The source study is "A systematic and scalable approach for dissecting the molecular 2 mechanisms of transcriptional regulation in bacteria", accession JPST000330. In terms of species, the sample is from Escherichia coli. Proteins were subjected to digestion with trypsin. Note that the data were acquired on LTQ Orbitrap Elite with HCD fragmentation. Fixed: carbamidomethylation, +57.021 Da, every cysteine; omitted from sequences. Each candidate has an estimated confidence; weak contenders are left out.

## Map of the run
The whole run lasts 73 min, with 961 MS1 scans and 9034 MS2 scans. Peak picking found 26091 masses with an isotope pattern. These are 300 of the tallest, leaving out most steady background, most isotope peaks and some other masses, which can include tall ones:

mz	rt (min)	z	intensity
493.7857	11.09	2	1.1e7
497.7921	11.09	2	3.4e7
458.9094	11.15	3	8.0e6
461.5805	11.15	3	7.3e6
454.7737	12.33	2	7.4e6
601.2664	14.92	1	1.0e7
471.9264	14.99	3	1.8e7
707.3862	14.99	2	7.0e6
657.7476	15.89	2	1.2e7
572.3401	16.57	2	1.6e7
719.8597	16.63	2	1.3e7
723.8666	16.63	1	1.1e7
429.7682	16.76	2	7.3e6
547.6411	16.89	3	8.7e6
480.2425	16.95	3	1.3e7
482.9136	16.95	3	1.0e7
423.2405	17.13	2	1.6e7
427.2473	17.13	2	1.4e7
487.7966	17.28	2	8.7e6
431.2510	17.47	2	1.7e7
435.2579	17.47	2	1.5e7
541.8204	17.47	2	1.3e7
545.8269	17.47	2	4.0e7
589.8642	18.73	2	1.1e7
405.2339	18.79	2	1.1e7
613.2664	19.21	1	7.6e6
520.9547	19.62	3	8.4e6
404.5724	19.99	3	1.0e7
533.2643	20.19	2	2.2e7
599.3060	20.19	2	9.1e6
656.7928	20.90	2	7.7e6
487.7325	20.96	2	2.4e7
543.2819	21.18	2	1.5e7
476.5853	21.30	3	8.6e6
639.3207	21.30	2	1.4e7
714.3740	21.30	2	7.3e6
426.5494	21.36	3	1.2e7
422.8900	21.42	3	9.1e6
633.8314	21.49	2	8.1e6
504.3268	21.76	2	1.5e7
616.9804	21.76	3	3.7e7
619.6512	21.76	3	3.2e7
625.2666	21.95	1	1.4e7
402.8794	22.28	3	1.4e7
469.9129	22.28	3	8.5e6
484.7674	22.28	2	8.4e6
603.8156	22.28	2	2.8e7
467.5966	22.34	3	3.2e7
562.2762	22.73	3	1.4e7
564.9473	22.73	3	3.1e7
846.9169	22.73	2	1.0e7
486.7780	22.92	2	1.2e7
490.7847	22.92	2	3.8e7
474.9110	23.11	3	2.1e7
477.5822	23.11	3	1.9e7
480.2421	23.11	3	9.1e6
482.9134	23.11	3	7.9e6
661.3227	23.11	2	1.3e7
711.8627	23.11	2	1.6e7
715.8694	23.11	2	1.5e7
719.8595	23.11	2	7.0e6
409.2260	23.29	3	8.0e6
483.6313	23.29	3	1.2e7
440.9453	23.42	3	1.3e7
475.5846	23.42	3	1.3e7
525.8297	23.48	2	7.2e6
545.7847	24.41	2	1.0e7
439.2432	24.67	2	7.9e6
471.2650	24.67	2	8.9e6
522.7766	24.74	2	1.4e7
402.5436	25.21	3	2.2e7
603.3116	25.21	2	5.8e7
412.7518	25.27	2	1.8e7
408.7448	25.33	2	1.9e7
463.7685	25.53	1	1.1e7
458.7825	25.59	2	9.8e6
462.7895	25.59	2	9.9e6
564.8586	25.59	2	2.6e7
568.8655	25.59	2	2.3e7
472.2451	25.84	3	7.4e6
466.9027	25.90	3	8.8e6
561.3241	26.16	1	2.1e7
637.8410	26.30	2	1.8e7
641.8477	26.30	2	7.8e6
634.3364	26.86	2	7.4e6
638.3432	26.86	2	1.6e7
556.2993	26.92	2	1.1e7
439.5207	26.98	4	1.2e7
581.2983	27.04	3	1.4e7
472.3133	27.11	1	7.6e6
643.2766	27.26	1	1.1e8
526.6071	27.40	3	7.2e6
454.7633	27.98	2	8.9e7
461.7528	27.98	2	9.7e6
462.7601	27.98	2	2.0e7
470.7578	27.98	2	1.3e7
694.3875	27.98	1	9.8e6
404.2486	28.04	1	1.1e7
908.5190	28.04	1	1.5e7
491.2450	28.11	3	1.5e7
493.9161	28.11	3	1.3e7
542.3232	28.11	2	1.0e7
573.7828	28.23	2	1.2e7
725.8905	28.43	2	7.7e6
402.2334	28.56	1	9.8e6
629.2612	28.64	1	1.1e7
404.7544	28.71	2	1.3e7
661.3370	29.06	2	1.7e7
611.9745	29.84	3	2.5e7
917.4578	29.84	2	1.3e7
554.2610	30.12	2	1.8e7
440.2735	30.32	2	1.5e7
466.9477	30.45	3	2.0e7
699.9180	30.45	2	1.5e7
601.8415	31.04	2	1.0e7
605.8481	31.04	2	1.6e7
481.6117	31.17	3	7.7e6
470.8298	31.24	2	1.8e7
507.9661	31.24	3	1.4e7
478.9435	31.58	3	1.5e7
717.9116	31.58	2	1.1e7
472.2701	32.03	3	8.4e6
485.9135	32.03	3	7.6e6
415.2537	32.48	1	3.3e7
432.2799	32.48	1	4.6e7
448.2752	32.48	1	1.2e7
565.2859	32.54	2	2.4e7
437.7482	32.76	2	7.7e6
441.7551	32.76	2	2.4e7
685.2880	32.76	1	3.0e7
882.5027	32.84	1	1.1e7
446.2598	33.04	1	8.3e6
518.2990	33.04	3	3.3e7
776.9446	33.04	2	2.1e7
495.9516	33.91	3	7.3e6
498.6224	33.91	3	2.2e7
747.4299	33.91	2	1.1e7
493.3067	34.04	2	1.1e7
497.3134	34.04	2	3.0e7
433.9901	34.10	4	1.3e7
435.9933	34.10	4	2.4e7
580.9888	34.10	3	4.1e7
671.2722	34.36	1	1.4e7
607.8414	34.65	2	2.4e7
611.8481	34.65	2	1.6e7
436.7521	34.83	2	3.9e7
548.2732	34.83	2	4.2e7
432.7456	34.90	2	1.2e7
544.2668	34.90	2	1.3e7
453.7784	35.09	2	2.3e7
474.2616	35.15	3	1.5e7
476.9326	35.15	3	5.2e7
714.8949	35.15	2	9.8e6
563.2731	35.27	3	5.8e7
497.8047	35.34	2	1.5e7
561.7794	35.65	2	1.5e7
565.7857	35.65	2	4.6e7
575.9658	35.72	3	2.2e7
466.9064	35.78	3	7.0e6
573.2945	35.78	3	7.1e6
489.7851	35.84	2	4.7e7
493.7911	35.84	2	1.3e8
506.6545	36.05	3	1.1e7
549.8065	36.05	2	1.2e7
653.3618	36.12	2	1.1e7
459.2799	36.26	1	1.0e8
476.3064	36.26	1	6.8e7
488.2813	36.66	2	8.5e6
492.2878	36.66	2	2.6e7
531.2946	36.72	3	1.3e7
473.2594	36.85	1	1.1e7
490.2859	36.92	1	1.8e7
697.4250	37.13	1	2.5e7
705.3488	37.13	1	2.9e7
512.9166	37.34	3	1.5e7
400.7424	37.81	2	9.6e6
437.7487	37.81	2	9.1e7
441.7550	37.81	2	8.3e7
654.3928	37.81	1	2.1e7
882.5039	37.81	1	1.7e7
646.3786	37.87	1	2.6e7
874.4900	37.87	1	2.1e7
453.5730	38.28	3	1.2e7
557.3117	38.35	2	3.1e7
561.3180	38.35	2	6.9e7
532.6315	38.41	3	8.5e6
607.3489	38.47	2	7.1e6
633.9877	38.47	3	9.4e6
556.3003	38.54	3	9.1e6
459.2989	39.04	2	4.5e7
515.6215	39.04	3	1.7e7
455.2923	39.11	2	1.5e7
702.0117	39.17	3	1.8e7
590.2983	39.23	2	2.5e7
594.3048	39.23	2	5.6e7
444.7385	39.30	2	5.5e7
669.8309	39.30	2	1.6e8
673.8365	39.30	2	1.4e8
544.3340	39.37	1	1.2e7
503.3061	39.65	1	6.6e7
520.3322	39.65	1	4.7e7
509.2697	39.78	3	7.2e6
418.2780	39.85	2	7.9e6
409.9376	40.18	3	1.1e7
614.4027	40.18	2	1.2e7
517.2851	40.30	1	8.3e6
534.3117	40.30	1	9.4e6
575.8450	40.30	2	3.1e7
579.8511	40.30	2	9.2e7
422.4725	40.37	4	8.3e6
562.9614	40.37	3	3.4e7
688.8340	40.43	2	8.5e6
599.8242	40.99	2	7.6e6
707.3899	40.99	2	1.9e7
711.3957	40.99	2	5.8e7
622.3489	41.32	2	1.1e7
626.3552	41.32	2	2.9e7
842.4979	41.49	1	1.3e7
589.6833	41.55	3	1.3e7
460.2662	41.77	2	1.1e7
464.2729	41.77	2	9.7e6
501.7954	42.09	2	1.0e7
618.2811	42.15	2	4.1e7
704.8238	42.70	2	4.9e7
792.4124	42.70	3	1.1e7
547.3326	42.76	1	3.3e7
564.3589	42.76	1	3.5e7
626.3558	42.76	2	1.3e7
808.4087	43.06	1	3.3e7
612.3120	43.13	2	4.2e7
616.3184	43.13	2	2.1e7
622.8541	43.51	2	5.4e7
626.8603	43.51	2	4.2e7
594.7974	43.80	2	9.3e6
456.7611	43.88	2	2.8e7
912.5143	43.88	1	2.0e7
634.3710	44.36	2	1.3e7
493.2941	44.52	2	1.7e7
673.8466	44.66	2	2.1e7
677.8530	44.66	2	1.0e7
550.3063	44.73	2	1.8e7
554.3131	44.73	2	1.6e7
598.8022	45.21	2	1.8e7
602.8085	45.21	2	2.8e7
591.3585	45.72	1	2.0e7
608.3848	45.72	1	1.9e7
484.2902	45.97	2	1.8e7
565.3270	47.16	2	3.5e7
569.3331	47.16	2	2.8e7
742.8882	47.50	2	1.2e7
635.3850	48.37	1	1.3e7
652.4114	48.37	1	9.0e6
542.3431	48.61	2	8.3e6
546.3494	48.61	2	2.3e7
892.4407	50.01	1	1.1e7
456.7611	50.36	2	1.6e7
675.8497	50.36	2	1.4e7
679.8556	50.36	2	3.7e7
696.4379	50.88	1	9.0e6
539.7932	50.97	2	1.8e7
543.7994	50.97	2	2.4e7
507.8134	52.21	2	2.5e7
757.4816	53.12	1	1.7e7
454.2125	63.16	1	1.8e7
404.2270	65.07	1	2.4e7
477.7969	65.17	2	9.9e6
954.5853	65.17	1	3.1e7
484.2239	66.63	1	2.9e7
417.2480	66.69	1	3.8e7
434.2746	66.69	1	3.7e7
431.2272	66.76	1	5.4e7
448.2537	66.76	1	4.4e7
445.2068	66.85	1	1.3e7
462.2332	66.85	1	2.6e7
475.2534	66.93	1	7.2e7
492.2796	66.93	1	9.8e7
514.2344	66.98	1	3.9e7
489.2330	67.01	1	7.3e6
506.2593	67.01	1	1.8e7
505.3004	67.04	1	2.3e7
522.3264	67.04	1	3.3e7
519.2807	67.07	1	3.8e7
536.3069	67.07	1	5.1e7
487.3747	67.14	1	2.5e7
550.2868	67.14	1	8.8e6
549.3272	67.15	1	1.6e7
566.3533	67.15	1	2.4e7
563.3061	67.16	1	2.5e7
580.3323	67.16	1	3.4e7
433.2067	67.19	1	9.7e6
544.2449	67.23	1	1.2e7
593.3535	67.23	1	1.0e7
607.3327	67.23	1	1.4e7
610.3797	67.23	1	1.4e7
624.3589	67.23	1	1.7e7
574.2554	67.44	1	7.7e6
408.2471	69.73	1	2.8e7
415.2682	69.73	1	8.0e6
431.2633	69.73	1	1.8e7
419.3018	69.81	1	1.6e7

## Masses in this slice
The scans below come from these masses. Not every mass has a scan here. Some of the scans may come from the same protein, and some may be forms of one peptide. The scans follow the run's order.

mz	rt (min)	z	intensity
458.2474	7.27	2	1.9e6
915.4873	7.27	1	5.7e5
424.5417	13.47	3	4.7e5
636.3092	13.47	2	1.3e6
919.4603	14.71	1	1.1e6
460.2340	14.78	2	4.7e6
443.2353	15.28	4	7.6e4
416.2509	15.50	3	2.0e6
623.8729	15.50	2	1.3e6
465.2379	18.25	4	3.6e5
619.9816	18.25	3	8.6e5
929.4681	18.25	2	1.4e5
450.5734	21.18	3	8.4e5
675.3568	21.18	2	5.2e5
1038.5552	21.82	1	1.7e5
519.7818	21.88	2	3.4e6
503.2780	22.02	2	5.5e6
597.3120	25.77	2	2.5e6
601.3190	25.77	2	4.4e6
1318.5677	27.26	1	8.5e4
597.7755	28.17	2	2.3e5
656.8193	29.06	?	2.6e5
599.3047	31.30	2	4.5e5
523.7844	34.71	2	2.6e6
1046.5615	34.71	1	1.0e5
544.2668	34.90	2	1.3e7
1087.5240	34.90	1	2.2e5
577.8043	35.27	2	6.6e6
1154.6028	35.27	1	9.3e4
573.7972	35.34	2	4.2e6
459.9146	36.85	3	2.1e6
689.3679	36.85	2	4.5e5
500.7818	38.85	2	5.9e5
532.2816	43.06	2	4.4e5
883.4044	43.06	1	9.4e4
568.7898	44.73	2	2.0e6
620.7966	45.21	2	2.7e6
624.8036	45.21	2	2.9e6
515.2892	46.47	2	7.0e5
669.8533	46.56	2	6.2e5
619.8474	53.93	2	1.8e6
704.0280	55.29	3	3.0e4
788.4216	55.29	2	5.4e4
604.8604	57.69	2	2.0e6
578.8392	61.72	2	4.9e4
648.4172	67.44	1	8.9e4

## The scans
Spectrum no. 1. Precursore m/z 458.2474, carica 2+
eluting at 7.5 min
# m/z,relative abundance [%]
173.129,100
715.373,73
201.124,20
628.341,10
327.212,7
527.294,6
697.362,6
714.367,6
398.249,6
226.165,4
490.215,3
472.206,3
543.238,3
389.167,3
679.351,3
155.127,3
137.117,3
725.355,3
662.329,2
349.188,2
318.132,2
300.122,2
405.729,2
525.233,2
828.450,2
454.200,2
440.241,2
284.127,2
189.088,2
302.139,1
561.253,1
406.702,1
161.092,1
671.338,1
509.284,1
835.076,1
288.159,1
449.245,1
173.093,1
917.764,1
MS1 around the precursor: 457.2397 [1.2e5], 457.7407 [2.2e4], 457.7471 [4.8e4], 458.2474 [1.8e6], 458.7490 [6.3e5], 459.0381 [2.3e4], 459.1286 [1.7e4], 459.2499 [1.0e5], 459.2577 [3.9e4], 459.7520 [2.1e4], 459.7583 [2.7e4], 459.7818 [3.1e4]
Shortlist:
#1 SLSTEATAK[+8.0142] | very strong
Marked peaks: 137.117 = y1-H2O | 155.127 = y1 | 161.092 = int ST-CO | 173.093 = int AT | 173.129 = a2 | 189.088 = int ST | 201.124 = b2 | 226.165 = y2 | 284.127 = int TEA-H2O | 288.159 = b3 | 300.122 = int STE-H2O | 302.139 = int TEA | 318.132 = int STE | 327.212 = y3 | 349.188 = y7-H2O²⁺ | 389.167 = int STEA | 398.249 = y4 | 405.729 = y8-H2O²⁺ | 449.245 = precursor-H2O²⁺ | 509.284 = y5-H2O | 527.294 = y5 | 628.341 = y6 | 697.362 = y7-H2O | 715.373 = y7 | 828.450 = y8

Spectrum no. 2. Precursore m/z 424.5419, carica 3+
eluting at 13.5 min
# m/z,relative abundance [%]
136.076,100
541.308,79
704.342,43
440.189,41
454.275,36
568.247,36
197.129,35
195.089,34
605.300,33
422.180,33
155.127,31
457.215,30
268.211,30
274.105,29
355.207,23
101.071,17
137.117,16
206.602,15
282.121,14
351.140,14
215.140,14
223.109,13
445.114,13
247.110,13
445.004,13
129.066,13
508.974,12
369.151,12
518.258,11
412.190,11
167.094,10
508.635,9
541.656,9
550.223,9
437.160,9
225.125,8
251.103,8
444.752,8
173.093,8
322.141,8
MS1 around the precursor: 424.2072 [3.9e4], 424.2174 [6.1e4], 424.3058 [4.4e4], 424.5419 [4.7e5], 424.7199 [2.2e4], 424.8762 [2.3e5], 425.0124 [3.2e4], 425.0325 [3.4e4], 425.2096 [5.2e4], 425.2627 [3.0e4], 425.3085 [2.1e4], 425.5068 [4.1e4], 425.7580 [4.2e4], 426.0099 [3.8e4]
Shortlist:
#1 GHSSAQYSGEIK[+8.0142] | very strong
Marked peaks: 101.071 = imm. Q | 136.076 = imm. Y | 137.117 = y1-H2O | 155.127 = y1 | 167.094 = a2 | 195.089 = b2 | 223.109 = int YS-CO | 251.103 = int YS | 268.211 = y2 | 274.105 = int SGE | 282.121 = b3 | 351.140 = b4-H2O | 369.151 = b4 | 412.190 = a5 | 422.180 = b5-H2O | 437.160 = int YSGE | 440.189 = b5 | 454.275 = y4 | 541.308 = y5 | 568.247 = b6

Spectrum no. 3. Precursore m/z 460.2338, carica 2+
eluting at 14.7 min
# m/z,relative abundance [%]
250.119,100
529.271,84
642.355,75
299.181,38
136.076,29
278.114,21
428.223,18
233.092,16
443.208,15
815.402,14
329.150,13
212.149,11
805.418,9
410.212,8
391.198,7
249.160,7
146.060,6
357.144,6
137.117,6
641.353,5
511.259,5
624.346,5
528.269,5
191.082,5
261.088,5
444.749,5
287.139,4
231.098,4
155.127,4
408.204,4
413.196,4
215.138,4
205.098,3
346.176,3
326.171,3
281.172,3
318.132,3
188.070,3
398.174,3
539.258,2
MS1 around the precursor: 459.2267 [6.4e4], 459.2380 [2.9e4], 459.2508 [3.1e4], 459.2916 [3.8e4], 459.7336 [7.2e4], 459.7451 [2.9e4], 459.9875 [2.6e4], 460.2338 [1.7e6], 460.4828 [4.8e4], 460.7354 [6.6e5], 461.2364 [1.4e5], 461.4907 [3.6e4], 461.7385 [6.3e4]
Shortlist:
#1 NYITESGK[+8.0142] | very strong
Marked peaks: 136.076 = imm. Y | 137.117 = y1-H2O | 155.127 = y1 | 212.149 = y2 | 215.138 = int IT | 231.098 = int TE | 250.119 = a2 | 261.088 = b2-NH3 | 278.114 = b2 | 281.172 = y3-H2O | 299.181 = y3 | 318.132 = int TES | 391.198 = b3 | 410.212 = y4-H2O | 428.223 = y4 | 511.259 = y5-H2O | 529.271 = y5 | 624.346 = y6-H2O | 642.355 = y6 | 805.418 = y7

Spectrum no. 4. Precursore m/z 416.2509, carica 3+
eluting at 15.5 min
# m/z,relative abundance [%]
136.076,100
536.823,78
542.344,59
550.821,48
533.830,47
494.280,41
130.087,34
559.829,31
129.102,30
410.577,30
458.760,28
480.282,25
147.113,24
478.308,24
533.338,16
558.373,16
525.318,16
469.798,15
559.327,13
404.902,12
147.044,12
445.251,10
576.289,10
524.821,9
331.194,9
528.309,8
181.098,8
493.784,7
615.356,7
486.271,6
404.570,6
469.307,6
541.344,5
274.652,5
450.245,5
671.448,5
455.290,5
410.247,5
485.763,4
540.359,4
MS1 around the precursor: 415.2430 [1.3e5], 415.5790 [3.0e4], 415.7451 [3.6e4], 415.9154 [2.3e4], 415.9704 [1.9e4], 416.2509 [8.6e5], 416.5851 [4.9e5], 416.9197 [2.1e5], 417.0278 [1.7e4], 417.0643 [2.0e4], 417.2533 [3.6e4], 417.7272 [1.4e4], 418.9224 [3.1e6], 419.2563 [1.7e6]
Shortlist:
#1 YQRQLARAIK | very strong
Marked peaks: 129.102 = y1-H2O | 130.087 = y1-NH3 | 136.076 = imm. Y | 147.113 = y1 | 410.247 = precursor-H2O³⁺ | 410.577 = precursor-NH3³⁺ | 450.245 = b7-NH3²⁺ | 458.760 = b7²⁺ | 469.798 = y8-NH3²⁺ | 478.308 = y8²⁺ | 485.763 = b8-NH3²⁺ | 494.280 = b8²⁺ | 533.830 = y9-NH3²⁺ | 541.344 = y5-NH3 | 542.344 = y9²⁺ | 550.821 = b9²⁺ | 558.373 = y5 | 576.289 = b4

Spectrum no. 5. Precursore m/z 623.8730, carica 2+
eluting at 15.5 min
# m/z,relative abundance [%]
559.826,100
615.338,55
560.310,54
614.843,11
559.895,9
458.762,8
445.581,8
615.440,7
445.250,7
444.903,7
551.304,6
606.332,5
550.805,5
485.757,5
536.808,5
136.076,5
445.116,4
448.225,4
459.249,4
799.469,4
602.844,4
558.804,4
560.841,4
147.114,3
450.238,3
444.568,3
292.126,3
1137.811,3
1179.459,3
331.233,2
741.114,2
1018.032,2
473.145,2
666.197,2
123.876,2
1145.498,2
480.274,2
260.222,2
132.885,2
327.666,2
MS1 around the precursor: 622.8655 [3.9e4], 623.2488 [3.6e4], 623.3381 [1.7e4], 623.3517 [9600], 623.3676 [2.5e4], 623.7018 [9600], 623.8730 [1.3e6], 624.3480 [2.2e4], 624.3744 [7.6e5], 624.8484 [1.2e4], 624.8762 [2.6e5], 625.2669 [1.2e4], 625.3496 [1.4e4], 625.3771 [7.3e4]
Shortlist:
#1 YQRQLARAIK | strong
Marked peaks: 136.076 = imm. Y | 147.114 = y1 | 292.126 = b2 | 331.233 = y3 | 448.225 = b3 | 450.238 = b7-NH3²⁺ | 458.762 = b7²⁺ | 485.757 = b8-NH3²⁺ | 550.805 = b9²⁺ | 551.304 = b9²⁺ 13C | 614.843 = precursor-H2O²⁺ | 615.338 = precursor-NH3²⁺

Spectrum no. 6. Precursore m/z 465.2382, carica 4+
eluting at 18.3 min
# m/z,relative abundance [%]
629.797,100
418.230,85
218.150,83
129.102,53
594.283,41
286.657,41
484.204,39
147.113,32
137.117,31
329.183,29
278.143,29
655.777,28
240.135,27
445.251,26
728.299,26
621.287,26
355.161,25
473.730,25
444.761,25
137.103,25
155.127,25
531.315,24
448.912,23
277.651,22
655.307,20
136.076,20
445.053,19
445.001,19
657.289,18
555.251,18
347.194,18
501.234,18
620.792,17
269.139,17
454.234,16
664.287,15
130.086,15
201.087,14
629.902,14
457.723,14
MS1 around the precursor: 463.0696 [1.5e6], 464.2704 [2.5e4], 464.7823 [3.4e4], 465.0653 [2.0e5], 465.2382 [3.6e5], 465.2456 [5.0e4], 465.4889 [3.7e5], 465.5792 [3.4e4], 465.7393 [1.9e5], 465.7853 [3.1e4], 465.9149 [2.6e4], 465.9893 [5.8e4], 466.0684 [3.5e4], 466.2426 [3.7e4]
Shortlist:
#1 QKDEVAERQQDLAEAK | strong
Marked peaks: 129.102 = y1-H2O | 130.086 = y1-NH3 | 147.113 = y1 | 201.087 = int AE | 218.150 = y2 | 240.135 = b2-NH3 | 329.183 = y3-H2O | 347.194 = y3 | 355.161 = b3-NH3 | 418.230 = y4 | 484.204 = b4-NH3 | 501.234 = b4 | 531.315 = y5 | 655.307 = b11-H2O²⁺

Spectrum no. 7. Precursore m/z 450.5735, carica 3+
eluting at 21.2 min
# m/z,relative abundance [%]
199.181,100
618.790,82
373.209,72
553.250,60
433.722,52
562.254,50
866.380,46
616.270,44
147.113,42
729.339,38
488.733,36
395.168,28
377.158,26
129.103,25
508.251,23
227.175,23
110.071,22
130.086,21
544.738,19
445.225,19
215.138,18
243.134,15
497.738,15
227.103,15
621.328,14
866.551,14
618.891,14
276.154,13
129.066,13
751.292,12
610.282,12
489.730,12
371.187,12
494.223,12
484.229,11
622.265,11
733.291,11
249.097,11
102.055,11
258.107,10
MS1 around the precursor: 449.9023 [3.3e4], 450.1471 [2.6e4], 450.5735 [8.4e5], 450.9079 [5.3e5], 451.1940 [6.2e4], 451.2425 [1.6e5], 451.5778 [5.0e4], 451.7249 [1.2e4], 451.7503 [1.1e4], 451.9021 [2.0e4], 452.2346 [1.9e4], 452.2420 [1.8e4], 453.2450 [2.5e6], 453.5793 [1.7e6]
Shortlist:
#1 IIEQHINEPEK | very strong
Marked peaks: 102.055 = imm. E | 110.071 = imm. H | 129.103 = y1-H2O | 130.086 = y1-NH3 | 147.113 = y1 | 199.181 = a2 | 215.138 = int IE-CO | 227.103 = int EP | 227.175 = b2 | 243.134 = int IE | 258.107 = int EQ | 276.154 = y2 | 371.187 = int IEQ | 373.209 = y3 | 377.158 = int EQH-H2O | 395.168 = int EQH | 433.722 = y7²⁺ | 484.229 = y4-H2O | 488.733 = y8-H2O²⁺ | 497.738 = y8²⁺ | 508.251 = int IEQH | 553.250 = y9-H2O²⁺ | 562.254 = y9²⁺ | 610.282 = y10-NH3²⁺ | 616.270 = y5 | 618.790 = y10²⁺ | 621.328 = b5

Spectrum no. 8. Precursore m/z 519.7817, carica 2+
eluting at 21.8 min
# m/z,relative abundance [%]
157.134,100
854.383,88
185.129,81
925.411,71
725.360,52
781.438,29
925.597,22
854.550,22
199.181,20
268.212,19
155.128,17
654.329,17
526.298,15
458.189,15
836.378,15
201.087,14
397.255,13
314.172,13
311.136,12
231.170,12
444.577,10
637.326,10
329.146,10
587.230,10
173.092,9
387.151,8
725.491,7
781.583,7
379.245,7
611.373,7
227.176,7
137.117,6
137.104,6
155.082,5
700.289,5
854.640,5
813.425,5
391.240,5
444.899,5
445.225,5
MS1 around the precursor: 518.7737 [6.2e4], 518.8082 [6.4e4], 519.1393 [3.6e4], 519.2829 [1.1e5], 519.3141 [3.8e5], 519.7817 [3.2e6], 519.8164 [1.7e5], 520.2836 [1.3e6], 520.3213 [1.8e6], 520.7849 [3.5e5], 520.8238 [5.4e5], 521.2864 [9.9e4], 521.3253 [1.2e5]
Shortlist:
#1 LAEAQEELK[+8.0142] | very strong
Marked peaks: 137.117 = y1-H2O | 155.128 = y1 | 157.134 = a2 | 185.129 = b2 | 268.212 = y2 | 311.136 = int EAQ-H2O | 314.172 = b3 | 329.146 = int EAQ | 379.245 = y3-H2O | 387.151 = int QEE | 397.255 = y3 | 458.189 = int EAQE | 526.298 = y4 | 637.326 = y5-NH3

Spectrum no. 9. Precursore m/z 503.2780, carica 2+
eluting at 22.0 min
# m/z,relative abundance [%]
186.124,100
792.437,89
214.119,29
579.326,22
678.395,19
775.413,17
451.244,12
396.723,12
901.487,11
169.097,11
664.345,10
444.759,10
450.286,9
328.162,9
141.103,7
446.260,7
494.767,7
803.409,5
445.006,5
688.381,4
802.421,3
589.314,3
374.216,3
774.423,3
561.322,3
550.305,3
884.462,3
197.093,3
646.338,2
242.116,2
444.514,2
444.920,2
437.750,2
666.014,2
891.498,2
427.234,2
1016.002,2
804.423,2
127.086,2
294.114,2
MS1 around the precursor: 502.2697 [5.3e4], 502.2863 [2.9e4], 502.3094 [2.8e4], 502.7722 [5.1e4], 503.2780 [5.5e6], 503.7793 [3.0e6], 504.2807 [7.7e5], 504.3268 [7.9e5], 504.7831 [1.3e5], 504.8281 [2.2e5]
Shortlist:
#1 NVNVEFRK | very strong
Marked peaks: 186.124 = a2 | 197.093 = b2-NH3 | 214.119 = b2 | 328.162 = b3 | 396.723 = y6²⁺ | 427.234 = b4 | 446.260 = y7²⁺ | 450.286 = y3 | 494.767 = precursor-NH3²⁺ | 561.322 = y4-H2O | 579.326 = y4 | 678.395 = y5 | 774.423 = y6-H2O | 775.413 = y6-NH3 | 792.437 = y6

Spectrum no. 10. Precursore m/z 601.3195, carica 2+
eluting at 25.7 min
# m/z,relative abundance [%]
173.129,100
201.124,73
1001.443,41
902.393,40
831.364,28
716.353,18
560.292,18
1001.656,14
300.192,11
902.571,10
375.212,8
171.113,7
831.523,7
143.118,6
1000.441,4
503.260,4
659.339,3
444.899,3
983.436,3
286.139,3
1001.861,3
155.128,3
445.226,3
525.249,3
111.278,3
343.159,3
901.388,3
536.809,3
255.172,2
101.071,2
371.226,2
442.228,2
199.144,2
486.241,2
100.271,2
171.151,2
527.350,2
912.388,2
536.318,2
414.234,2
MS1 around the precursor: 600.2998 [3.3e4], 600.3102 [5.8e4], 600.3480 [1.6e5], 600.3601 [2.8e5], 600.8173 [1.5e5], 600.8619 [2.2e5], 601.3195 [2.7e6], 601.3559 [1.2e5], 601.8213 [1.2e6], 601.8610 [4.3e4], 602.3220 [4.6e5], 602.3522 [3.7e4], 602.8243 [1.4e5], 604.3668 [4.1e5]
Shortlist:
#1 TVVADGVGQGYK[+8.0142] | very strong
Marked peaks: 101.071 = imm. Q | 143.118 = int VA-CO | 155.128 = y1 | 171.113 = int VA | 171.151 = int VV-CO | 173.129 = a2 | 199.144 = int VV | 201.124 = b2 | 286.139 = int VAD | 300.192 = b3 | 343.159 = int VADG | 371.226 = b4 | 375.212 = y3 | 486.241 = b5 | 503.260 = y4 | 525.249 = b6-H2O | 560.292 = y5 | 659.339 = y6 | 716.353 = y7

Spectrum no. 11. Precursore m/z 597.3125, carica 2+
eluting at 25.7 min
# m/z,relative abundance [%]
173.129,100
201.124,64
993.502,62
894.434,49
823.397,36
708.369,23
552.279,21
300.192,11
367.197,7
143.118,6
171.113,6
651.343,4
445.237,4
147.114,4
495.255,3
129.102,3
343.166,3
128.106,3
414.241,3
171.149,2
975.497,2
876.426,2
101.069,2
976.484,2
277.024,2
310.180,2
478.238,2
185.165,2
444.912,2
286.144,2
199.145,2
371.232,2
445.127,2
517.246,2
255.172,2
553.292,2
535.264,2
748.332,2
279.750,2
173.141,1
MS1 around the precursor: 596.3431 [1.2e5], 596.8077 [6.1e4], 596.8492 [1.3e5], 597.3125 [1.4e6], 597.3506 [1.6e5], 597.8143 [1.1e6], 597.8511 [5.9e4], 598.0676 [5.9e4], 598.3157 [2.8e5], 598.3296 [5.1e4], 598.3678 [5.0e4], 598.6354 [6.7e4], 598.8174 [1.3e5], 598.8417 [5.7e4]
Compared with scan 10, the neutral mass is about 8.01 Da lighter. The peaks in common include that scan's b2, b3 and b4. Shifted by that mass: that scan's y1 to 147.114, y3 to 367.197, y4 to 495.255, y5 to 552.279.
Shortlist:
#1 TVVADGVGQGYK | very strong
Marked peaks: 101.069 = imm. Q | 129.102 = y1-H2O | 143.118 = int VA-CO | 147.114 = y1 | 171.113 = int VA | 171.149 = int VV-CO | 173.129 = a2 | 199.145 = int VV | 201.124 = b2 | 286.144 = int VAD | 300.192 = b3 | 310.180 = y2 | 343.166 = int VADG | 367.197 = y3 | 371.232 = b4 | 495.255 = y4 | 552.279 = y5 | 651.343 = y6 | 708.369 = y7 | 823.397 = y8 | 876.426 = y9-H2O | 894.434 = y9 | 975.497 = y10-H2O | 976.484 = y10-NH3 | 993.502 = y10

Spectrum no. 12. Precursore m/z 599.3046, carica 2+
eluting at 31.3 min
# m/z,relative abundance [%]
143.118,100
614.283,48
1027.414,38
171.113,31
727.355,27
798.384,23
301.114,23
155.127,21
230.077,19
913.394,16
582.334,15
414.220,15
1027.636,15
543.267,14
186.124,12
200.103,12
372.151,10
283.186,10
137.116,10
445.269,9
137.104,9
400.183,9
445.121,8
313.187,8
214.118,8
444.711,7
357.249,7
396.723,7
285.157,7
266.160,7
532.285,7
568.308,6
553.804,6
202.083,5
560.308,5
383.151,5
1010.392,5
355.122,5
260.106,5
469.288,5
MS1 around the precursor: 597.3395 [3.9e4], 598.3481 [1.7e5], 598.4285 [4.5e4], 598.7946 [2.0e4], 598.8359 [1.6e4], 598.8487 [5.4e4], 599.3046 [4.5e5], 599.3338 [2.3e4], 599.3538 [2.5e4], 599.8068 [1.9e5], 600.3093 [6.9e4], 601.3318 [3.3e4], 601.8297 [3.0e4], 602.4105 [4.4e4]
Shortlist:
#1 AVNDAIAEMQK[+8.0142] | very strong
Marked peaks: 137.116 = y1-H2O | 143.118 = a2 | 155.127 = y1 | 171.113 = b2 | 186.124 = int VN-CO | 202.083 = int ND-CO | 214.118 = int VN | 230.077 = int ND | 260.106 = int MQ | 266.160 = y2-NH3 | 283.186 = y2 | 285.157 = b3 | 301.114 = int NDA | 383.151 = b4-NH3 | 400.183 = b4 | 414.220 = y3 | 543.267 = y4

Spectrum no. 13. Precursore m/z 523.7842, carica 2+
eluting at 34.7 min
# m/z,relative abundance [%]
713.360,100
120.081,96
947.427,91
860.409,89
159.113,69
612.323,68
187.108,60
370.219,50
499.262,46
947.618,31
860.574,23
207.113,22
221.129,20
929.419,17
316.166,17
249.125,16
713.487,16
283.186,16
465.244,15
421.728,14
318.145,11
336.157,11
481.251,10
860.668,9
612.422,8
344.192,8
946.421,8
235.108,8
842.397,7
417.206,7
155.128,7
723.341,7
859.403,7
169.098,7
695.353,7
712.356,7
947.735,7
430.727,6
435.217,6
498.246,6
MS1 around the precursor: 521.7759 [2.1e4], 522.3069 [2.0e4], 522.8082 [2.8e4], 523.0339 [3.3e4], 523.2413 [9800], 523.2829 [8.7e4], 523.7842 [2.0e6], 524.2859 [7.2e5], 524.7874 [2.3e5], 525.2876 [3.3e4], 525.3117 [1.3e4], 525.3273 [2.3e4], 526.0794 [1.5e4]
Shortlist:
#1 VSFTIESGAK[+8.0142] | very strong
Marked peaks: 120.081 = imm. F | 155.128 = y1 | 159.113 = a2 | 169.098 = b2-H2O | 187.108 = b2 | 207.113 = int SF-CO | 221.129 = int FT-CO | 235.108 = int SF | 249.125 = int FT | 283.186 = y3 | 316.166 = b3-H2O | 318.145 = int SFT-H2O | 336.157 = int SFT | 370.219 = y4 | 417.206 = b4-H2O | 421.728 = y8-H2O²⁺ | 430.727 = y8²⁺ | 435.217 = b4 | 465.244 = y9-H2O²⁺ | 481.251 = y5-H2O | 499.262 = y5

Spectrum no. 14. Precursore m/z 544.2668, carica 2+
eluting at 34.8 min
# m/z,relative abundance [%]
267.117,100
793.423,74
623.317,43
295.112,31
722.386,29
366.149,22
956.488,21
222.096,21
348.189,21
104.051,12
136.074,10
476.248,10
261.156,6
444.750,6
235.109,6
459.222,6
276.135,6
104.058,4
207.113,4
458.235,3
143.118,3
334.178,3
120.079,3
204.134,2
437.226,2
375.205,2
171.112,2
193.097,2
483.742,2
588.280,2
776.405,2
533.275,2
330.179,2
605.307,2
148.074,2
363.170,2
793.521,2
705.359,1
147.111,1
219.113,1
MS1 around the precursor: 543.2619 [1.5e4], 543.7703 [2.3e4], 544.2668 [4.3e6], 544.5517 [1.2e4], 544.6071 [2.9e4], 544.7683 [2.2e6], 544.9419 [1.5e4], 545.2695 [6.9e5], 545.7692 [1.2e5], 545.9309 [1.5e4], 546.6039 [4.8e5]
Shortlist:
#1 MYAVFQSGGK | very strong
Marked peaks: 120.079 = imm. F | 136.074 = imm. Y | 143.118 = int AV-CO | 147.111 = y1 | 171.112 = int AV | 204.134 = y2 | 207.113 = int YA-CO | 235.109 = int YA | 261.156 = y3 | 267.117 = a2 | 276.135 = int FQ | 295.112 = b2 | 330.179 = y4-H2O | 334.178 = int YAV | 348.189 = y4 | 363.170 = int FQS | 366.149 = b3 | 375.205 = int VFQ | 458.235 = y5-H2O | 459.222 = y5-NH3 | 476.248 = y5 | 605.307 = y6-H2O | 623.317 = y6 | 705.359 = y7-NH3 | 722.386 = y7 | 793.423 = y8 | 956.488 = y9

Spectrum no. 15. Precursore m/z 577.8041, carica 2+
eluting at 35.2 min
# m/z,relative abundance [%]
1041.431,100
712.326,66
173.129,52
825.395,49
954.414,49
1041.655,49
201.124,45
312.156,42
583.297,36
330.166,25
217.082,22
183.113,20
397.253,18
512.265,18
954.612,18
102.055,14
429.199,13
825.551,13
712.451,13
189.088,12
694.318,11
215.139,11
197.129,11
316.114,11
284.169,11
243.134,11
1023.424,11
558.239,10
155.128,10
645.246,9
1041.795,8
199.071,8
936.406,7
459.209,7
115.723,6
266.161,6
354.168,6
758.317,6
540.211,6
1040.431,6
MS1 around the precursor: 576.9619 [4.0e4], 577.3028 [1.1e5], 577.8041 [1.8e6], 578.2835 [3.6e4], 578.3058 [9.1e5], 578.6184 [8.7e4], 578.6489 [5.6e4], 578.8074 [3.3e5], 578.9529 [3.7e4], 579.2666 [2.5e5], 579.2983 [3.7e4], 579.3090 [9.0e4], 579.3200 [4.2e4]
Shortlist:
#1 ISEIEADLEK[+8.0142] | very strong
Marked peaks: 102.055 = imm. E | 155.128 = y1 | 173.129 = a2 | 183.113 = b2-H2O | 201.124 = b2 | 266.161 = y2-H2O | 284.169 = y2 | 312.156 = b3-H2O | 316.114 = int EAD | 330.166 = b3 | 397.253 = y3 | 429.199 = int IEAD | 459.209 = int SEIE

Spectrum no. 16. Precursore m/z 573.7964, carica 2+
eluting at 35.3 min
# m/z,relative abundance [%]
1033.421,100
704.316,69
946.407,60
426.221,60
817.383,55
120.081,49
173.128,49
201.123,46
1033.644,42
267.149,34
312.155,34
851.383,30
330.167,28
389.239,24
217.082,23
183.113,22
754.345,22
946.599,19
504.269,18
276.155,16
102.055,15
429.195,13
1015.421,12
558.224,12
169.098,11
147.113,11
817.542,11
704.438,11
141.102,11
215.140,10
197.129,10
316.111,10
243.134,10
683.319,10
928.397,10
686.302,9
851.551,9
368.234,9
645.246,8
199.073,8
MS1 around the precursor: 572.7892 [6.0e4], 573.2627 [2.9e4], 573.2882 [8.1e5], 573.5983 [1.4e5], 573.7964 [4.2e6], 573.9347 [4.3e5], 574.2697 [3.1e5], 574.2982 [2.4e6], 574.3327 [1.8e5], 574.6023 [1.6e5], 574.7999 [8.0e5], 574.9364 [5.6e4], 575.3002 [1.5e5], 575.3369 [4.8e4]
Against scan 15, this peptide measures about 8.02 Da lighter. Shared peaks include scan 15's b2 and b3. Shifted by that mass: that scan's y1 to 147.113, y2 to 276.155, y3 to 389.239.
Shortlist:
#1 ISEIEADLEK | very strong
Marked peaks: 102.055 = imm. E | 147.113 = y1 | 173.128 = a2 | 183.113 = b2-H2O | 201.123 = b2 | 276.155 = y2 | 312.155 = b3-H2O | 316.111 = int EAD | 330.167 = b3 | 389.239 = y3 | 429.195 = int IEAD | 504.269 = y4

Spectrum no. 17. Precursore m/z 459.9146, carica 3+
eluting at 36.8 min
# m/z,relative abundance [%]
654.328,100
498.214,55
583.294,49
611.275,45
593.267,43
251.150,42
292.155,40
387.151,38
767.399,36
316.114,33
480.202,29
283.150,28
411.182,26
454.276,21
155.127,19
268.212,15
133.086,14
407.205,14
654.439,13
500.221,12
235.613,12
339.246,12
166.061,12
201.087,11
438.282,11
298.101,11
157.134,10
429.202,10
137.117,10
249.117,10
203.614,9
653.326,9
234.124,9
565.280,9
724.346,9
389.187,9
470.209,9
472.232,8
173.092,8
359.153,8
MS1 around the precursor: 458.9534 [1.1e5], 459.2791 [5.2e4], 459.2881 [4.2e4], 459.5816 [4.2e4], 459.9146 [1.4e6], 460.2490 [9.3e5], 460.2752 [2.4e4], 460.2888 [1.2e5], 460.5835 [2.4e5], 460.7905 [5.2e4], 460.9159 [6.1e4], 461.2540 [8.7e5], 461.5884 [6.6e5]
Shortlist:
#1 IHCSILAEDAIK[+8.0142] | very strong
Marked peaks: 137.117 = y1-H2O | 155.127 = y1 | 173.092 = int AE-CO | 201.087 = int AE | 251.150 = b2 | 268.212 = y2 | 298.101 = int HC | 316.114 = int AED | 339.246 = y3 | 387.151 = int AEDA | 411.182 = b3 | 429.202 = int LAED | 454.276 = y4 | 480.202 = b4-H2O | 498.214 = b4

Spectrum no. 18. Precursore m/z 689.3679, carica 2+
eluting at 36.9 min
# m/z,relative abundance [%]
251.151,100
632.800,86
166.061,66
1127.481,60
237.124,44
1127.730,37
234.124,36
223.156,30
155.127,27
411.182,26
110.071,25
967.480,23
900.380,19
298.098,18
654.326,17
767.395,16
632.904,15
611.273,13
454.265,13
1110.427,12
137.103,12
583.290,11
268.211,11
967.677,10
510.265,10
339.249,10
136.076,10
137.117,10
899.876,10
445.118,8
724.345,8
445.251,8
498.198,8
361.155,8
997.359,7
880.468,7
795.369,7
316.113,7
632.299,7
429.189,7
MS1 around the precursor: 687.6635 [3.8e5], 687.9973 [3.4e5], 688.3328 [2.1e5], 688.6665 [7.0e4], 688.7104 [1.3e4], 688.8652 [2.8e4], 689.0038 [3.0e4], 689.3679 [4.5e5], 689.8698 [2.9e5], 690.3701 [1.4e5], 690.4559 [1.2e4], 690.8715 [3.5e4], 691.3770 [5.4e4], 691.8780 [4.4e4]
The same neutral mass as scan 17, in a different charge state and at about the same time. Shared peaks include that scan's b2, b3, y1, y2 and y3.
Shortlist:
#1 IHCSILAEDAIK[+8.0142] | very strong
Marked peaks: 110.071 = imm. H | 137.117 = y1-H2O | 155.127 = y1 | 223.156 = a2 | 251.151 = b2 | 268.211 = y2 | 316.113 = int AED | 339.249 = y3 | 361.155 = int CSI | 411.182 = b3

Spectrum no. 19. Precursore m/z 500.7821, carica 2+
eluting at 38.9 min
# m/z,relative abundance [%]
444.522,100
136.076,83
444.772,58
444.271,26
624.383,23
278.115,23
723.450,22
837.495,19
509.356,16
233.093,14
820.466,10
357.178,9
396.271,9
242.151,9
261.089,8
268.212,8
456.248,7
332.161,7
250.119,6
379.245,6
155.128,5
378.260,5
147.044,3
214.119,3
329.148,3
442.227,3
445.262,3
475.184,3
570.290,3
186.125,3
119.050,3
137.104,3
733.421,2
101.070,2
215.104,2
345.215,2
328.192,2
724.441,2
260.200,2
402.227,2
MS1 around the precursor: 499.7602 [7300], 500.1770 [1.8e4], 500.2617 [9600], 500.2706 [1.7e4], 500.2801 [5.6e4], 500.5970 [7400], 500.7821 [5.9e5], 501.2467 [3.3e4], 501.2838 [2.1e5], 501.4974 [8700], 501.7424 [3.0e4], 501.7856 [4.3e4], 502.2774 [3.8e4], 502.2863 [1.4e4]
Shortlist:
#1 YNVDIQIK[+8.0142] | very strong
Marked peaks: 101.070 = imm. Q | 136.076 = imm. Y | 155.128 = y1 | 186.125 = int NV-CO | 214.119 = int NV | 215.104 = int VD | 242.151 = int IQ | 250.119 = a2 | 261.089 = b2-NH3 | 268.212 = y2 | 278.115 = b2 | 328.192 = int VDI | 329.148 = int NVD | 357.178 = int DIQ | 378.260 = y3-H2O | 379.245 = y3-NH3 | 396.271 = y3 | 442.227 = int NVDI | 456.248 = int VDIQ | 475.184 = b4-NH3 | 509.356 = y4 | 624.383 = y5 | 723.450 = y6 | 820.466 = y7-NH3 | 837.495 = y7

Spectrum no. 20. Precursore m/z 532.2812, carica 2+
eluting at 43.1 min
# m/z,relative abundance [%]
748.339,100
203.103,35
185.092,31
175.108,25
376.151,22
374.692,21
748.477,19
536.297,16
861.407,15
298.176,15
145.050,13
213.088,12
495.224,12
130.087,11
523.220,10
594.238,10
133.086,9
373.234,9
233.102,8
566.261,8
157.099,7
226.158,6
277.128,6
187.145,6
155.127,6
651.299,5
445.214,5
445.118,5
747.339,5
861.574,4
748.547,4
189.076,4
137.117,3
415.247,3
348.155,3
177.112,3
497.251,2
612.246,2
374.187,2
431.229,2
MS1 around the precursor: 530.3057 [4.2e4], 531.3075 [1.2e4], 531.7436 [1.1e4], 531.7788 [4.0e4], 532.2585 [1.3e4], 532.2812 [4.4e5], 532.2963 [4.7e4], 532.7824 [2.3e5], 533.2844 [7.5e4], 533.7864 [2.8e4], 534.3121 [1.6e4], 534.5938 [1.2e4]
Shortlist:
#1 TTIPDYFAK[+8.0142] | very strong
Marked peaks: 137.117 = y1-H2O | 155.127 = y1 | 175.108 = a2 | 185.092 = b2-H2O | 203.103 = b2 | 298.176 = b3-H2O | 373.234 = y3 | 374.692 = y6²⁺ | 376.151 = int PDY | 431.229 = y7²⁺ | 523.220 = int PDYF | 536.297 = y4

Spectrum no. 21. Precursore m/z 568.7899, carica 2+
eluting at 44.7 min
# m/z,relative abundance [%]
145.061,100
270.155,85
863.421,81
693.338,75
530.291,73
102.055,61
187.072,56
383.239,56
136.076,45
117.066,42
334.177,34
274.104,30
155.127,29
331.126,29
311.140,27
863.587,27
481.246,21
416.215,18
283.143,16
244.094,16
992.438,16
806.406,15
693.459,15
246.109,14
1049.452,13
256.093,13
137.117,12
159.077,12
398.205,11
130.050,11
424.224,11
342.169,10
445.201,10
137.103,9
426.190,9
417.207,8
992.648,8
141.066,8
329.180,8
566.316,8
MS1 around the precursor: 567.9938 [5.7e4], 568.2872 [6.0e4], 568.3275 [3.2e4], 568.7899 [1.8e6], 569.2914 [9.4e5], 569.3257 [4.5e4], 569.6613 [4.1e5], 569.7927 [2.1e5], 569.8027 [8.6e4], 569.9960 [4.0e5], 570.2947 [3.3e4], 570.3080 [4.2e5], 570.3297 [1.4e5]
Shortlist:
#1 SGEGLYFIDK[+8.0142] | very strong
Marked peaks: 102.055 = imm. E | 117.066 = a2 | 136.076 = imm. Y | 137.117 = y1-H2O | 145.061 = b2 | 155.127 = y1 | 159.077 = int GE-CO | 187.072 = int GE | 244.094 = int GEG | 246.109 = a3 | 256.093 = b3-H2O | 270.155 = y2 | 274.104 = b3 | 283.143 = int YF-CO | 311.140 = int YF | 331.126 = b4 | 334.177 = int GLY | 383.239 = y3 | 424.224 = int LYF | 481.246 = int GLYF

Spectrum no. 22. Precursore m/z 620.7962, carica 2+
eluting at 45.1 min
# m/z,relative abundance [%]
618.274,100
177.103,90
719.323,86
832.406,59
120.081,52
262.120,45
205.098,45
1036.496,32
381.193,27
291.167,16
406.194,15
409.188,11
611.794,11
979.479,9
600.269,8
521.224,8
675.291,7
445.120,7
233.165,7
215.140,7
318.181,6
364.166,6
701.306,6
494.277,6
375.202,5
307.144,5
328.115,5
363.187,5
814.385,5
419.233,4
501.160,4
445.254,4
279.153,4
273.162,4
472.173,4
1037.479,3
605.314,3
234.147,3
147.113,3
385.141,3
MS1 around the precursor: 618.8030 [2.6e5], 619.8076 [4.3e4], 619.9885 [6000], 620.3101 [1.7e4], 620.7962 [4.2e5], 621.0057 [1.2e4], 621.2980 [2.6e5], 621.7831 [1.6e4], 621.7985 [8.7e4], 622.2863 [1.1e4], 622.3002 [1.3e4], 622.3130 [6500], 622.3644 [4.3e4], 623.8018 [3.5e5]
Shortlist:
#1 GFGFITPDDGSK | very strong
Marked peaks: 120.081 = imm. F | 147.113 = y1 | 177.103 = a2 | 205.098 = b2 | 215.140 = int IT | 234.147 = y2 | 262.120 = b3 | 291.167 = y3 | 318.181 = int GFI | 328.115 = int PDD | 381.193 = a4 | 385.141 = int PDDG | 406.194 = y4 | 409.188 = b4 | 419.233 = int GFIT | 472.173 = int PDDGS | 521.224 = y5 | 600.269 = y6-H2O | 605.314 = b6-H2O | 611.794 = precursor-H2O²⁺ | 618.274 = y6 | 701.306 = y7-H2O | 719.323 = y7 | 832.406 = y8 | 979.479 = y9 | 1036.496 = y10

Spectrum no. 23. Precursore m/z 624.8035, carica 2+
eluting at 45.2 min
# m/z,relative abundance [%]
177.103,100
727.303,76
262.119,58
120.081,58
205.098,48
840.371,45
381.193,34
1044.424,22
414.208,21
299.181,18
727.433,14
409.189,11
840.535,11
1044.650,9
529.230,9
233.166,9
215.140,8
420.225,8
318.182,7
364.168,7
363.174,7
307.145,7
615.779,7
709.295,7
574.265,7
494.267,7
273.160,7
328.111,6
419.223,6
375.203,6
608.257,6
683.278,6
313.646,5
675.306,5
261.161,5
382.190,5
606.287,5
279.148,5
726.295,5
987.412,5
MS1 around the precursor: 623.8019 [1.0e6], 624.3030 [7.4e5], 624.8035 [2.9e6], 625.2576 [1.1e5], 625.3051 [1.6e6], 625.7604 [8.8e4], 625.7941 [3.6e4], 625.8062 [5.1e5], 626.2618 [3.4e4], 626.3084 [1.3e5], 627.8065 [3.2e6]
Against scan 22, the neutral mass is about 8.01 Da heavier. The peaks in common include scan 22's b2, b3 and b4. Moved by the same mass: that scan's y3 to 299.181, y4 to 414.208, y5 to 529.230.
Shortlist:
#1 GFGFITPDDGSK[+8.0142] | very strong
Marked peaks: 120.081 = imm. F | 177.103 = a2 | 205.098 = b2 | 215.140 = int IT | 233.166 = int FI-CO | 261.161 = int FI | 262.119 = b3 | 299.181 = y3 | 313.646 = y6²⁺ | 318.182 = int GFI | 328.111 = int PDD | 364.168 = y7²⁺ | 381.193 = a4 | 382.190 = a4 13C | 409.189 = b4 | 414.208 = y4 | 419.223 = int GFIT | 529.230 = y5

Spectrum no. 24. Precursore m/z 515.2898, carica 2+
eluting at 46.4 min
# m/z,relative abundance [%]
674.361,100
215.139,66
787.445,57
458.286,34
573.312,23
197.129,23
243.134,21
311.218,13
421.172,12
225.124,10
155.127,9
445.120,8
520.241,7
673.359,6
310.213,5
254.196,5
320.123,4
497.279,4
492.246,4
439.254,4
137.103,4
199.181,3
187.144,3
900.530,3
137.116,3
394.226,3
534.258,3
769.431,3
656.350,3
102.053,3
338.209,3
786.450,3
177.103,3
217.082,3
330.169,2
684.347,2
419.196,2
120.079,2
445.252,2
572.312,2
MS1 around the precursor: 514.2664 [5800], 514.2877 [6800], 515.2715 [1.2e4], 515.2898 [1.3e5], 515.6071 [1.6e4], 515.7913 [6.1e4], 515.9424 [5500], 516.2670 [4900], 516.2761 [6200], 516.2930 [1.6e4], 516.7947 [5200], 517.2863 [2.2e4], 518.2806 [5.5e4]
Shortlist:
#1 ELITDFGVK[+8.0142] | very strong
Marked peaks: 102.053 = a1 | 120.079 = imm. F | 137.116 = y1-H2O | 155.127 = y1 | 215.139 = a2 | 217.082 = int TD | 225.124 = b2-H2O | 243.134 = b2 | 254.196 = y2 | 311.218 = y3 | 320.123 = int DFG | 330.169 = int ITD | 338.209 = b3-H2O | 394.226 = y7²⁺ | 419.196 = int DFGV | 421.172 = int TDFG | 439.254 = b4-H2O | 458.286 = y4 | 573.312 = y5 | 656.350 = y6-H2O | 674.361 = y6 | 769.431 = y7-H2O | 787.445 = y7 | 900.530 = y8

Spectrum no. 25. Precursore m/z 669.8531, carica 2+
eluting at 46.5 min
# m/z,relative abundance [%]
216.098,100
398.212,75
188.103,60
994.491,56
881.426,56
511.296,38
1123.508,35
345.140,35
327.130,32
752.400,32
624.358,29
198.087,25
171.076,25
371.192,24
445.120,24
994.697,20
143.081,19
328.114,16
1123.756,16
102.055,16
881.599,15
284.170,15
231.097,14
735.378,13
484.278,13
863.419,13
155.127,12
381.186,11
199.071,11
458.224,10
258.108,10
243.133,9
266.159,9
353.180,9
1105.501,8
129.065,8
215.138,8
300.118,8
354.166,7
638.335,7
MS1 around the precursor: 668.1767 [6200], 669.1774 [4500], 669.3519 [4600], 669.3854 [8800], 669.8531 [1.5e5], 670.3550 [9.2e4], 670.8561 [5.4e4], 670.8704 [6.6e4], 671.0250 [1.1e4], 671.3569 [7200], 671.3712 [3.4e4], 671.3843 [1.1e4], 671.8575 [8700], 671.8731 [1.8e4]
Shortlist:
#1 NTELEQLINEK[+8.0142] | very strong
Marked peaks: 102.055 = imm. E | 155.127 = y1 | 188.103 = a2 | 198.087 = b2-H2O | 199.071 = b2-NH3 | 215.138 = int EL-CO | 216.098 = b2 | 231.097 = int TE | 243.133 = int EL | 258.108 = int EQ | 266.159 = y2-H2O | 284.170 = y2 | 327.130 = b3-H2O | 328.114 = b3-NH3 | 345.140 = b3 | 353.180 = int LEQ-H2O | 371.192 = int LEQ | 381.186 = y3-NH3 | 398.212 = y3 | 458.224 = b4 | 484.278 = int LEQL | 511.296 = y4

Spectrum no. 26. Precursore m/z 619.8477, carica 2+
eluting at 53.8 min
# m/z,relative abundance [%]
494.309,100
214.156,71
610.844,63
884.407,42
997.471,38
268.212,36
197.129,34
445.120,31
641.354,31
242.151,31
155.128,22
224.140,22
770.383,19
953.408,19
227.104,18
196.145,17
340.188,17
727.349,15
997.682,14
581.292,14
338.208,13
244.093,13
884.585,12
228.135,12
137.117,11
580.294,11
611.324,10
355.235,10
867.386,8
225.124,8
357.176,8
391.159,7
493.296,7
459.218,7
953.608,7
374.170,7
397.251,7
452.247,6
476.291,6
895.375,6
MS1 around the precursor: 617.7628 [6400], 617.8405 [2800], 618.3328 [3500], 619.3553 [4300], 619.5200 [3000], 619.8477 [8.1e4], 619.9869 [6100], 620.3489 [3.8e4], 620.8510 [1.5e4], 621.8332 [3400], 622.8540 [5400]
Shortlist:
#1 QLLNEFPELK[+8.0142] | very strong
Marked peaks: 137.117 = y1-H2O | 155.128 = y1 | 214.156 = a2 | 224.140 = b2-H2O | 225.124 = b2-NH3 | 227.104 = int PE | 228.135 = int LN | 242.151 = b2 | 244.093 = int NE | 268.212 = y2 | 338.208 = b3-NH3 | 340.188 = int PEL | 355.235 = b3 | 357.176 = int LNE | 374.170 = int EFP | 391.159 = int NEF | 397.251 = y3 | 476.291 = y4-H2O | 494.309 = y4 | 581.292 = b5-NH3 | 610.844 = precursor-H2O²⁺

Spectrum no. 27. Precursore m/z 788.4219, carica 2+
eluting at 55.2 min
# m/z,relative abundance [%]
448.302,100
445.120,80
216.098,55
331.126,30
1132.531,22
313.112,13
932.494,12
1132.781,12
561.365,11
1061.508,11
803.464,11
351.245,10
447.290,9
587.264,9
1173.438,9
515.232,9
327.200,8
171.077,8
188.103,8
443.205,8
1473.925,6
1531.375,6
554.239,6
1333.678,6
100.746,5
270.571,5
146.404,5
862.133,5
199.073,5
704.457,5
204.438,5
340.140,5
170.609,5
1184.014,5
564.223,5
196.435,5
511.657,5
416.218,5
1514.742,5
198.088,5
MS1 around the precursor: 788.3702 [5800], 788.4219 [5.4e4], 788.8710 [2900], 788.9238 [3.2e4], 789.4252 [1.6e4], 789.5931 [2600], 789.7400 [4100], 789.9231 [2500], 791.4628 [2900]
Shortlist:
#1 NTDIAEELELPPVK[+8.0142] | strong
Marked peaks: 188.103 = a2 | 198.088 = b2-H2O | 199.073 = b2-NH3 | 216.098 = b2 | 313.112 = b3-H2O | 331.126 = b3 | 351.245 = y3 | 443.205 = int IAEE | 448.302 = y4 | 515.232 = b5 | 561.365 = y5

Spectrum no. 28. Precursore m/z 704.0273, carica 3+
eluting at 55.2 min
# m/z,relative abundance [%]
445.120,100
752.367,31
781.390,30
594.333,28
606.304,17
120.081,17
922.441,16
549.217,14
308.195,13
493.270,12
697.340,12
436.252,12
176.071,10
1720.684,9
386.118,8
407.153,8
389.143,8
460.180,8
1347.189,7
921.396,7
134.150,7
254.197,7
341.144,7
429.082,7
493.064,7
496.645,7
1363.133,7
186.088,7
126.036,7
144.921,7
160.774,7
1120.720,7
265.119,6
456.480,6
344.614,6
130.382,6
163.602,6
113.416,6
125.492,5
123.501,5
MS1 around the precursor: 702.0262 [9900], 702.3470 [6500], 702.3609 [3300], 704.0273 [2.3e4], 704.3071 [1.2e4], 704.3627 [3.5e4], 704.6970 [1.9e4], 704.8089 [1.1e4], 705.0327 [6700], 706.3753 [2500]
Shortlist:
#1 EYNAAPPLQGFGISAPDQVK[+8.0142] | weak
Marked peaks: 120.081 = imm. F | 254.197 = y2 | 265.119 = a2 | 389.143 = b3-H2O | 407.153 = b3 | 460.180 = b4-H2O | 549.217 = b5 | 594.333 = y5

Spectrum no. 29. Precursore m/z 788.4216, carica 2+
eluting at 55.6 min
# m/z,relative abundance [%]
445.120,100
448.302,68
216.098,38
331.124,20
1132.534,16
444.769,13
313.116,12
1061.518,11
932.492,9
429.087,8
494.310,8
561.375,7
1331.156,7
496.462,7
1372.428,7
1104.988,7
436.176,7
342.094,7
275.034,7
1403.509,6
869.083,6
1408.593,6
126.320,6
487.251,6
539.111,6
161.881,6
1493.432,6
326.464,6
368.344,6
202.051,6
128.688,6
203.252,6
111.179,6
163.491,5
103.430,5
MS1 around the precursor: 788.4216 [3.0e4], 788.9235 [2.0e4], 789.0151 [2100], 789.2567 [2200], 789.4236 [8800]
The same precursor as scan 27 and at about the same time. Recurring here: that scan's b2, b3, y4 and y5.
Shortlist:
#1 NTDIAEELELPPVK[+8.0142] | strong
Marked peaks: 216.098 = b2 | 313.116 = b3-H2O | 331.124 = b3 | 448.302 = y4 | 561.375 = y5

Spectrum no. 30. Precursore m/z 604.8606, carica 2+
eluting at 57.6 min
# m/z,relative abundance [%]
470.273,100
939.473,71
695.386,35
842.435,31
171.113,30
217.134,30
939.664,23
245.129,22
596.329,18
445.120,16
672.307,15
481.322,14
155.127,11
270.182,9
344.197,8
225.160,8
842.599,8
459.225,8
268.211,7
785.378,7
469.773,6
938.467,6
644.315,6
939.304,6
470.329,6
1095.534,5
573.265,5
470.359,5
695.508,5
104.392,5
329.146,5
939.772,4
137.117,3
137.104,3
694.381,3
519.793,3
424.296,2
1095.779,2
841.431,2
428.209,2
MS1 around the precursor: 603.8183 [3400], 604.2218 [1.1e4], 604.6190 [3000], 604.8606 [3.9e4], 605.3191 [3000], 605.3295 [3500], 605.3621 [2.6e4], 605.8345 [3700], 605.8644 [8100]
Shortlist:
#1 IGVPFVDGGVIK[+8.0142] | very strong
Marked peaks: 137.117 = y1-H2O | 155.127 = y1 | 171.113 = b2 | 217.134 = int PF-CO | 245.129 = int PF | 268.211 = y2 | 270.182 = b3 | 329.146 = int VDGG | 344.197 = int VPF | 424.296 = y4 | 459.225 = int PFVD | 470.273 = y9²⁺ | 481.322 = y5 | 573.265 = int PFVDGG | 842.435 = b9

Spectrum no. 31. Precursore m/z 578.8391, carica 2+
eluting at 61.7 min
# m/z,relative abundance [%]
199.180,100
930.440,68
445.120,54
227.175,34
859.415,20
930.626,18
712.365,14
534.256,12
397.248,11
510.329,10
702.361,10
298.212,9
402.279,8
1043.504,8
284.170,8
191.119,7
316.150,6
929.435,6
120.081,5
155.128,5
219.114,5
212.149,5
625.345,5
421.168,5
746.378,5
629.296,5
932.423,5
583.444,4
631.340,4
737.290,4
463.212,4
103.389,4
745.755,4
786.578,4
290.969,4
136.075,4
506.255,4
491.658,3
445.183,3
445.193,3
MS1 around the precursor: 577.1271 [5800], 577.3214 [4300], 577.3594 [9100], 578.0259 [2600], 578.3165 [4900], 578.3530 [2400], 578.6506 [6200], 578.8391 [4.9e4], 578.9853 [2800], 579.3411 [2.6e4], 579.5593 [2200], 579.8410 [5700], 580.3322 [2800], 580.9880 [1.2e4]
Shortlist:
#1 LIAFSDLLEK[+8.0142] | very strong
Marked peaks: 120.081 = imm. F | 155.128 = y1 | 199.180 = a2 | 227.175 = b2 | 284.170 = y2 | 298.212 = b3 | 316.150 = int SDL | 397.248 = y3 | 421.168 = int AFSD | 463.212 = int FSDL | 510.329 = y4 | 625.345 = y5

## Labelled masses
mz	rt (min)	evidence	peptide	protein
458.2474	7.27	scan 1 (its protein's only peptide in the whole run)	SLSTEATAK[+8.0142]	rpsO (rests on one peptide)
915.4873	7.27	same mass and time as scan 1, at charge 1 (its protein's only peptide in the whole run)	SLSTEATAK[+8.0142]	rpsO (rests on one peptide)
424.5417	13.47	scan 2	GHSSAQYSGEIK[+8.0142]	pliG
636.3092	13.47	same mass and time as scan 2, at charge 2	GHSSAQYSGEIK[+8.0142]	pliG
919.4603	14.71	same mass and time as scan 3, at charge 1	NYITESGK[+8.0142]	rpsR
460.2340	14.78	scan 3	NYITESGK[+8.0142]	rpsR
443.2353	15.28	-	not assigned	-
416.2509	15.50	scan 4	YQRQLARAIK	rpsR
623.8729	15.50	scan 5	YQRQLARAIK	rpsR
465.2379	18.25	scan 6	QKDEVAERQQDLAEAK	yqjC
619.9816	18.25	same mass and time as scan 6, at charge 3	QKDEVAERQQDLAEAK	yqjC
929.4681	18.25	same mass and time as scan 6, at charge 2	QKDEVAERQQDLAEAK	yqjC
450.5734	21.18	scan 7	IIEQHINEPEK	trpA
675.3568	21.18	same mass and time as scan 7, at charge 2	IIEQHINEPEK	trpA
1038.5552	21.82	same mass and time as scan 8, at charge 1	LAEAQEELK[+8.0142]	yqjC
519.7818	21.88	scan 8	LAEAQEELK[+8.0142]	yqjC
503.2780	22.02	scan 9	NVNVEFRK	pliG
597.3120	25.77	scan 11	TVVADGVGQGYK	yaeH
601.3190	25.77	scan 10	TVVADGVGQGYK[+8.0142]	yaeH
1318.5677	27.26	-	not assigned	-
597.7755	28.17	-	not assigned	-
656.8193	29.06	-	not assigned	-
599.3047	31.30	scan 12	AVNDAIAEMQK[+8.0142]	tcyJ
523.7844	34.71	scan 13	VSFTIESGAK[+8.0142]	cspA
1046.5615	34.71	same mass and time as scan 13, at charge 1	VSFTIESGAK[+8.0142]	cspA
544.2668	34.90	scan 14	MYAVFQSGGK	rplU
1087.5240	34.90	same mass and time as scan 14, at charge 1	MYAVFQSGGK	rplU
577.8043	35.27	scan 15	ISEIEADLEK[+8.0142]	yaeH
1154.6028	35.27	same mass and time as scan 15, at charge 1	ISEIEADLEK[+8.0142]	yaeH
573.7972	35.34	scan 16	ISEIEADLEK	yaeH
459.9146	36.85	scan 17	IHCSILAEDAIK[+8.0142]	iscU
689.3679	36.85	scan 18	IHCSILAEDAIK[+8.0142]	iscU
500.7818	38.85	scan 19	YNVDIQIK[+8.0142]	pliG
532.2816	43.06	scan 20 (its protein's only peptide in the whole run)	TTIPDYFAK[+8.0142]	yihX (rests on one peptide)
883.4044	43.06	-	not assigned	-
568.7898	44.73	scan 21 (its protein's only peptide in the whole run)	SGEGLYFIDK[+8.0142]	ftnA (rests on one peptide)
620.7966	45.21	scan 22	GFGFITPDDGSK	cspA (or a close relative)
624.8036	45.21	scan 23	GFGFITPDDGSK[+8.0142]	cspA (or a close relative)
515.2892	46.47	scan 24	ELITDFGVK[+8.0142]	deoD
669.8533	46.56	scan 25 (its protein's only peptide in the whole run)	NTELEQLINEK[+8.0142]	ybgI (rests on one peptide)
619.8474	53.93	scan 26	QLLNEFPELK[+8.0142]	nfuA
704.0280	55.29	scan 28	EYNAAPPLQGFGISAPDQVK[+8.0142] (uncertain)	trpA, if the peptide is right
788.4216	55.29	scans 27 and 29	NTDIAEELELPPVK[+8.0142]	iscU
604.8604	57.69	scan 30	IGVPFVDGGVIK[+8.0142]	rplU
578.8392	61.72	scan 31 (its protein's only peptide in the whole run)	LIAFSDLLEK[+8.0142]	kdsC (rests on one peptide)
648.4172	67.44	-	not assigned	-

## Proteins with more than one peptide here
- Scans 2, 9 and 19: 3 peptides of Inhibitor of g-type lysozyme (pliG, P76002). These scans cover residues 26-45 and 126-133 of its 133 residues.
- Scans 3, 4 and 5: 2 peptides of Small ribosomal subunit protein bS18 (rpsR, P0A7T9). These scans cover residues 31-38 and 51-60 of its 75 residues.
- Scans 6 and 8: 2 peptides of Protein YqjC (yqjC, P42616). These scans cover residues 77-92 and 107-115 of its 122 residues.
- Scans 10, 11, 15 and 16: 2 peptides of UPF0325 protein YaeH (yaeH, P62769). These scans cover residues 56-67 and 115-124 of its 128 residues.
- Scans 13, 22 and 23: 2 peptides of Cold shock protein CspA (cspA, P0A9Y1). These scans cover residues 17-28 and 51-60 of its 70 residues. 1 of the peptides could also come from a close relative.
- Scans 14 and 30: 2 peptides of Large ribosomal subunit protein bL21 (rplU, P0AG49). These scans cover residues 1-10 and 49-60 of its 103 residues.
- Scans 17, 18, 27 and 29: 2 peptides of Iron-sulfur cluster assembly scaffold protein IscU (iscU, P0ACD6). These scans cover residues 90-115 of its 128 residues.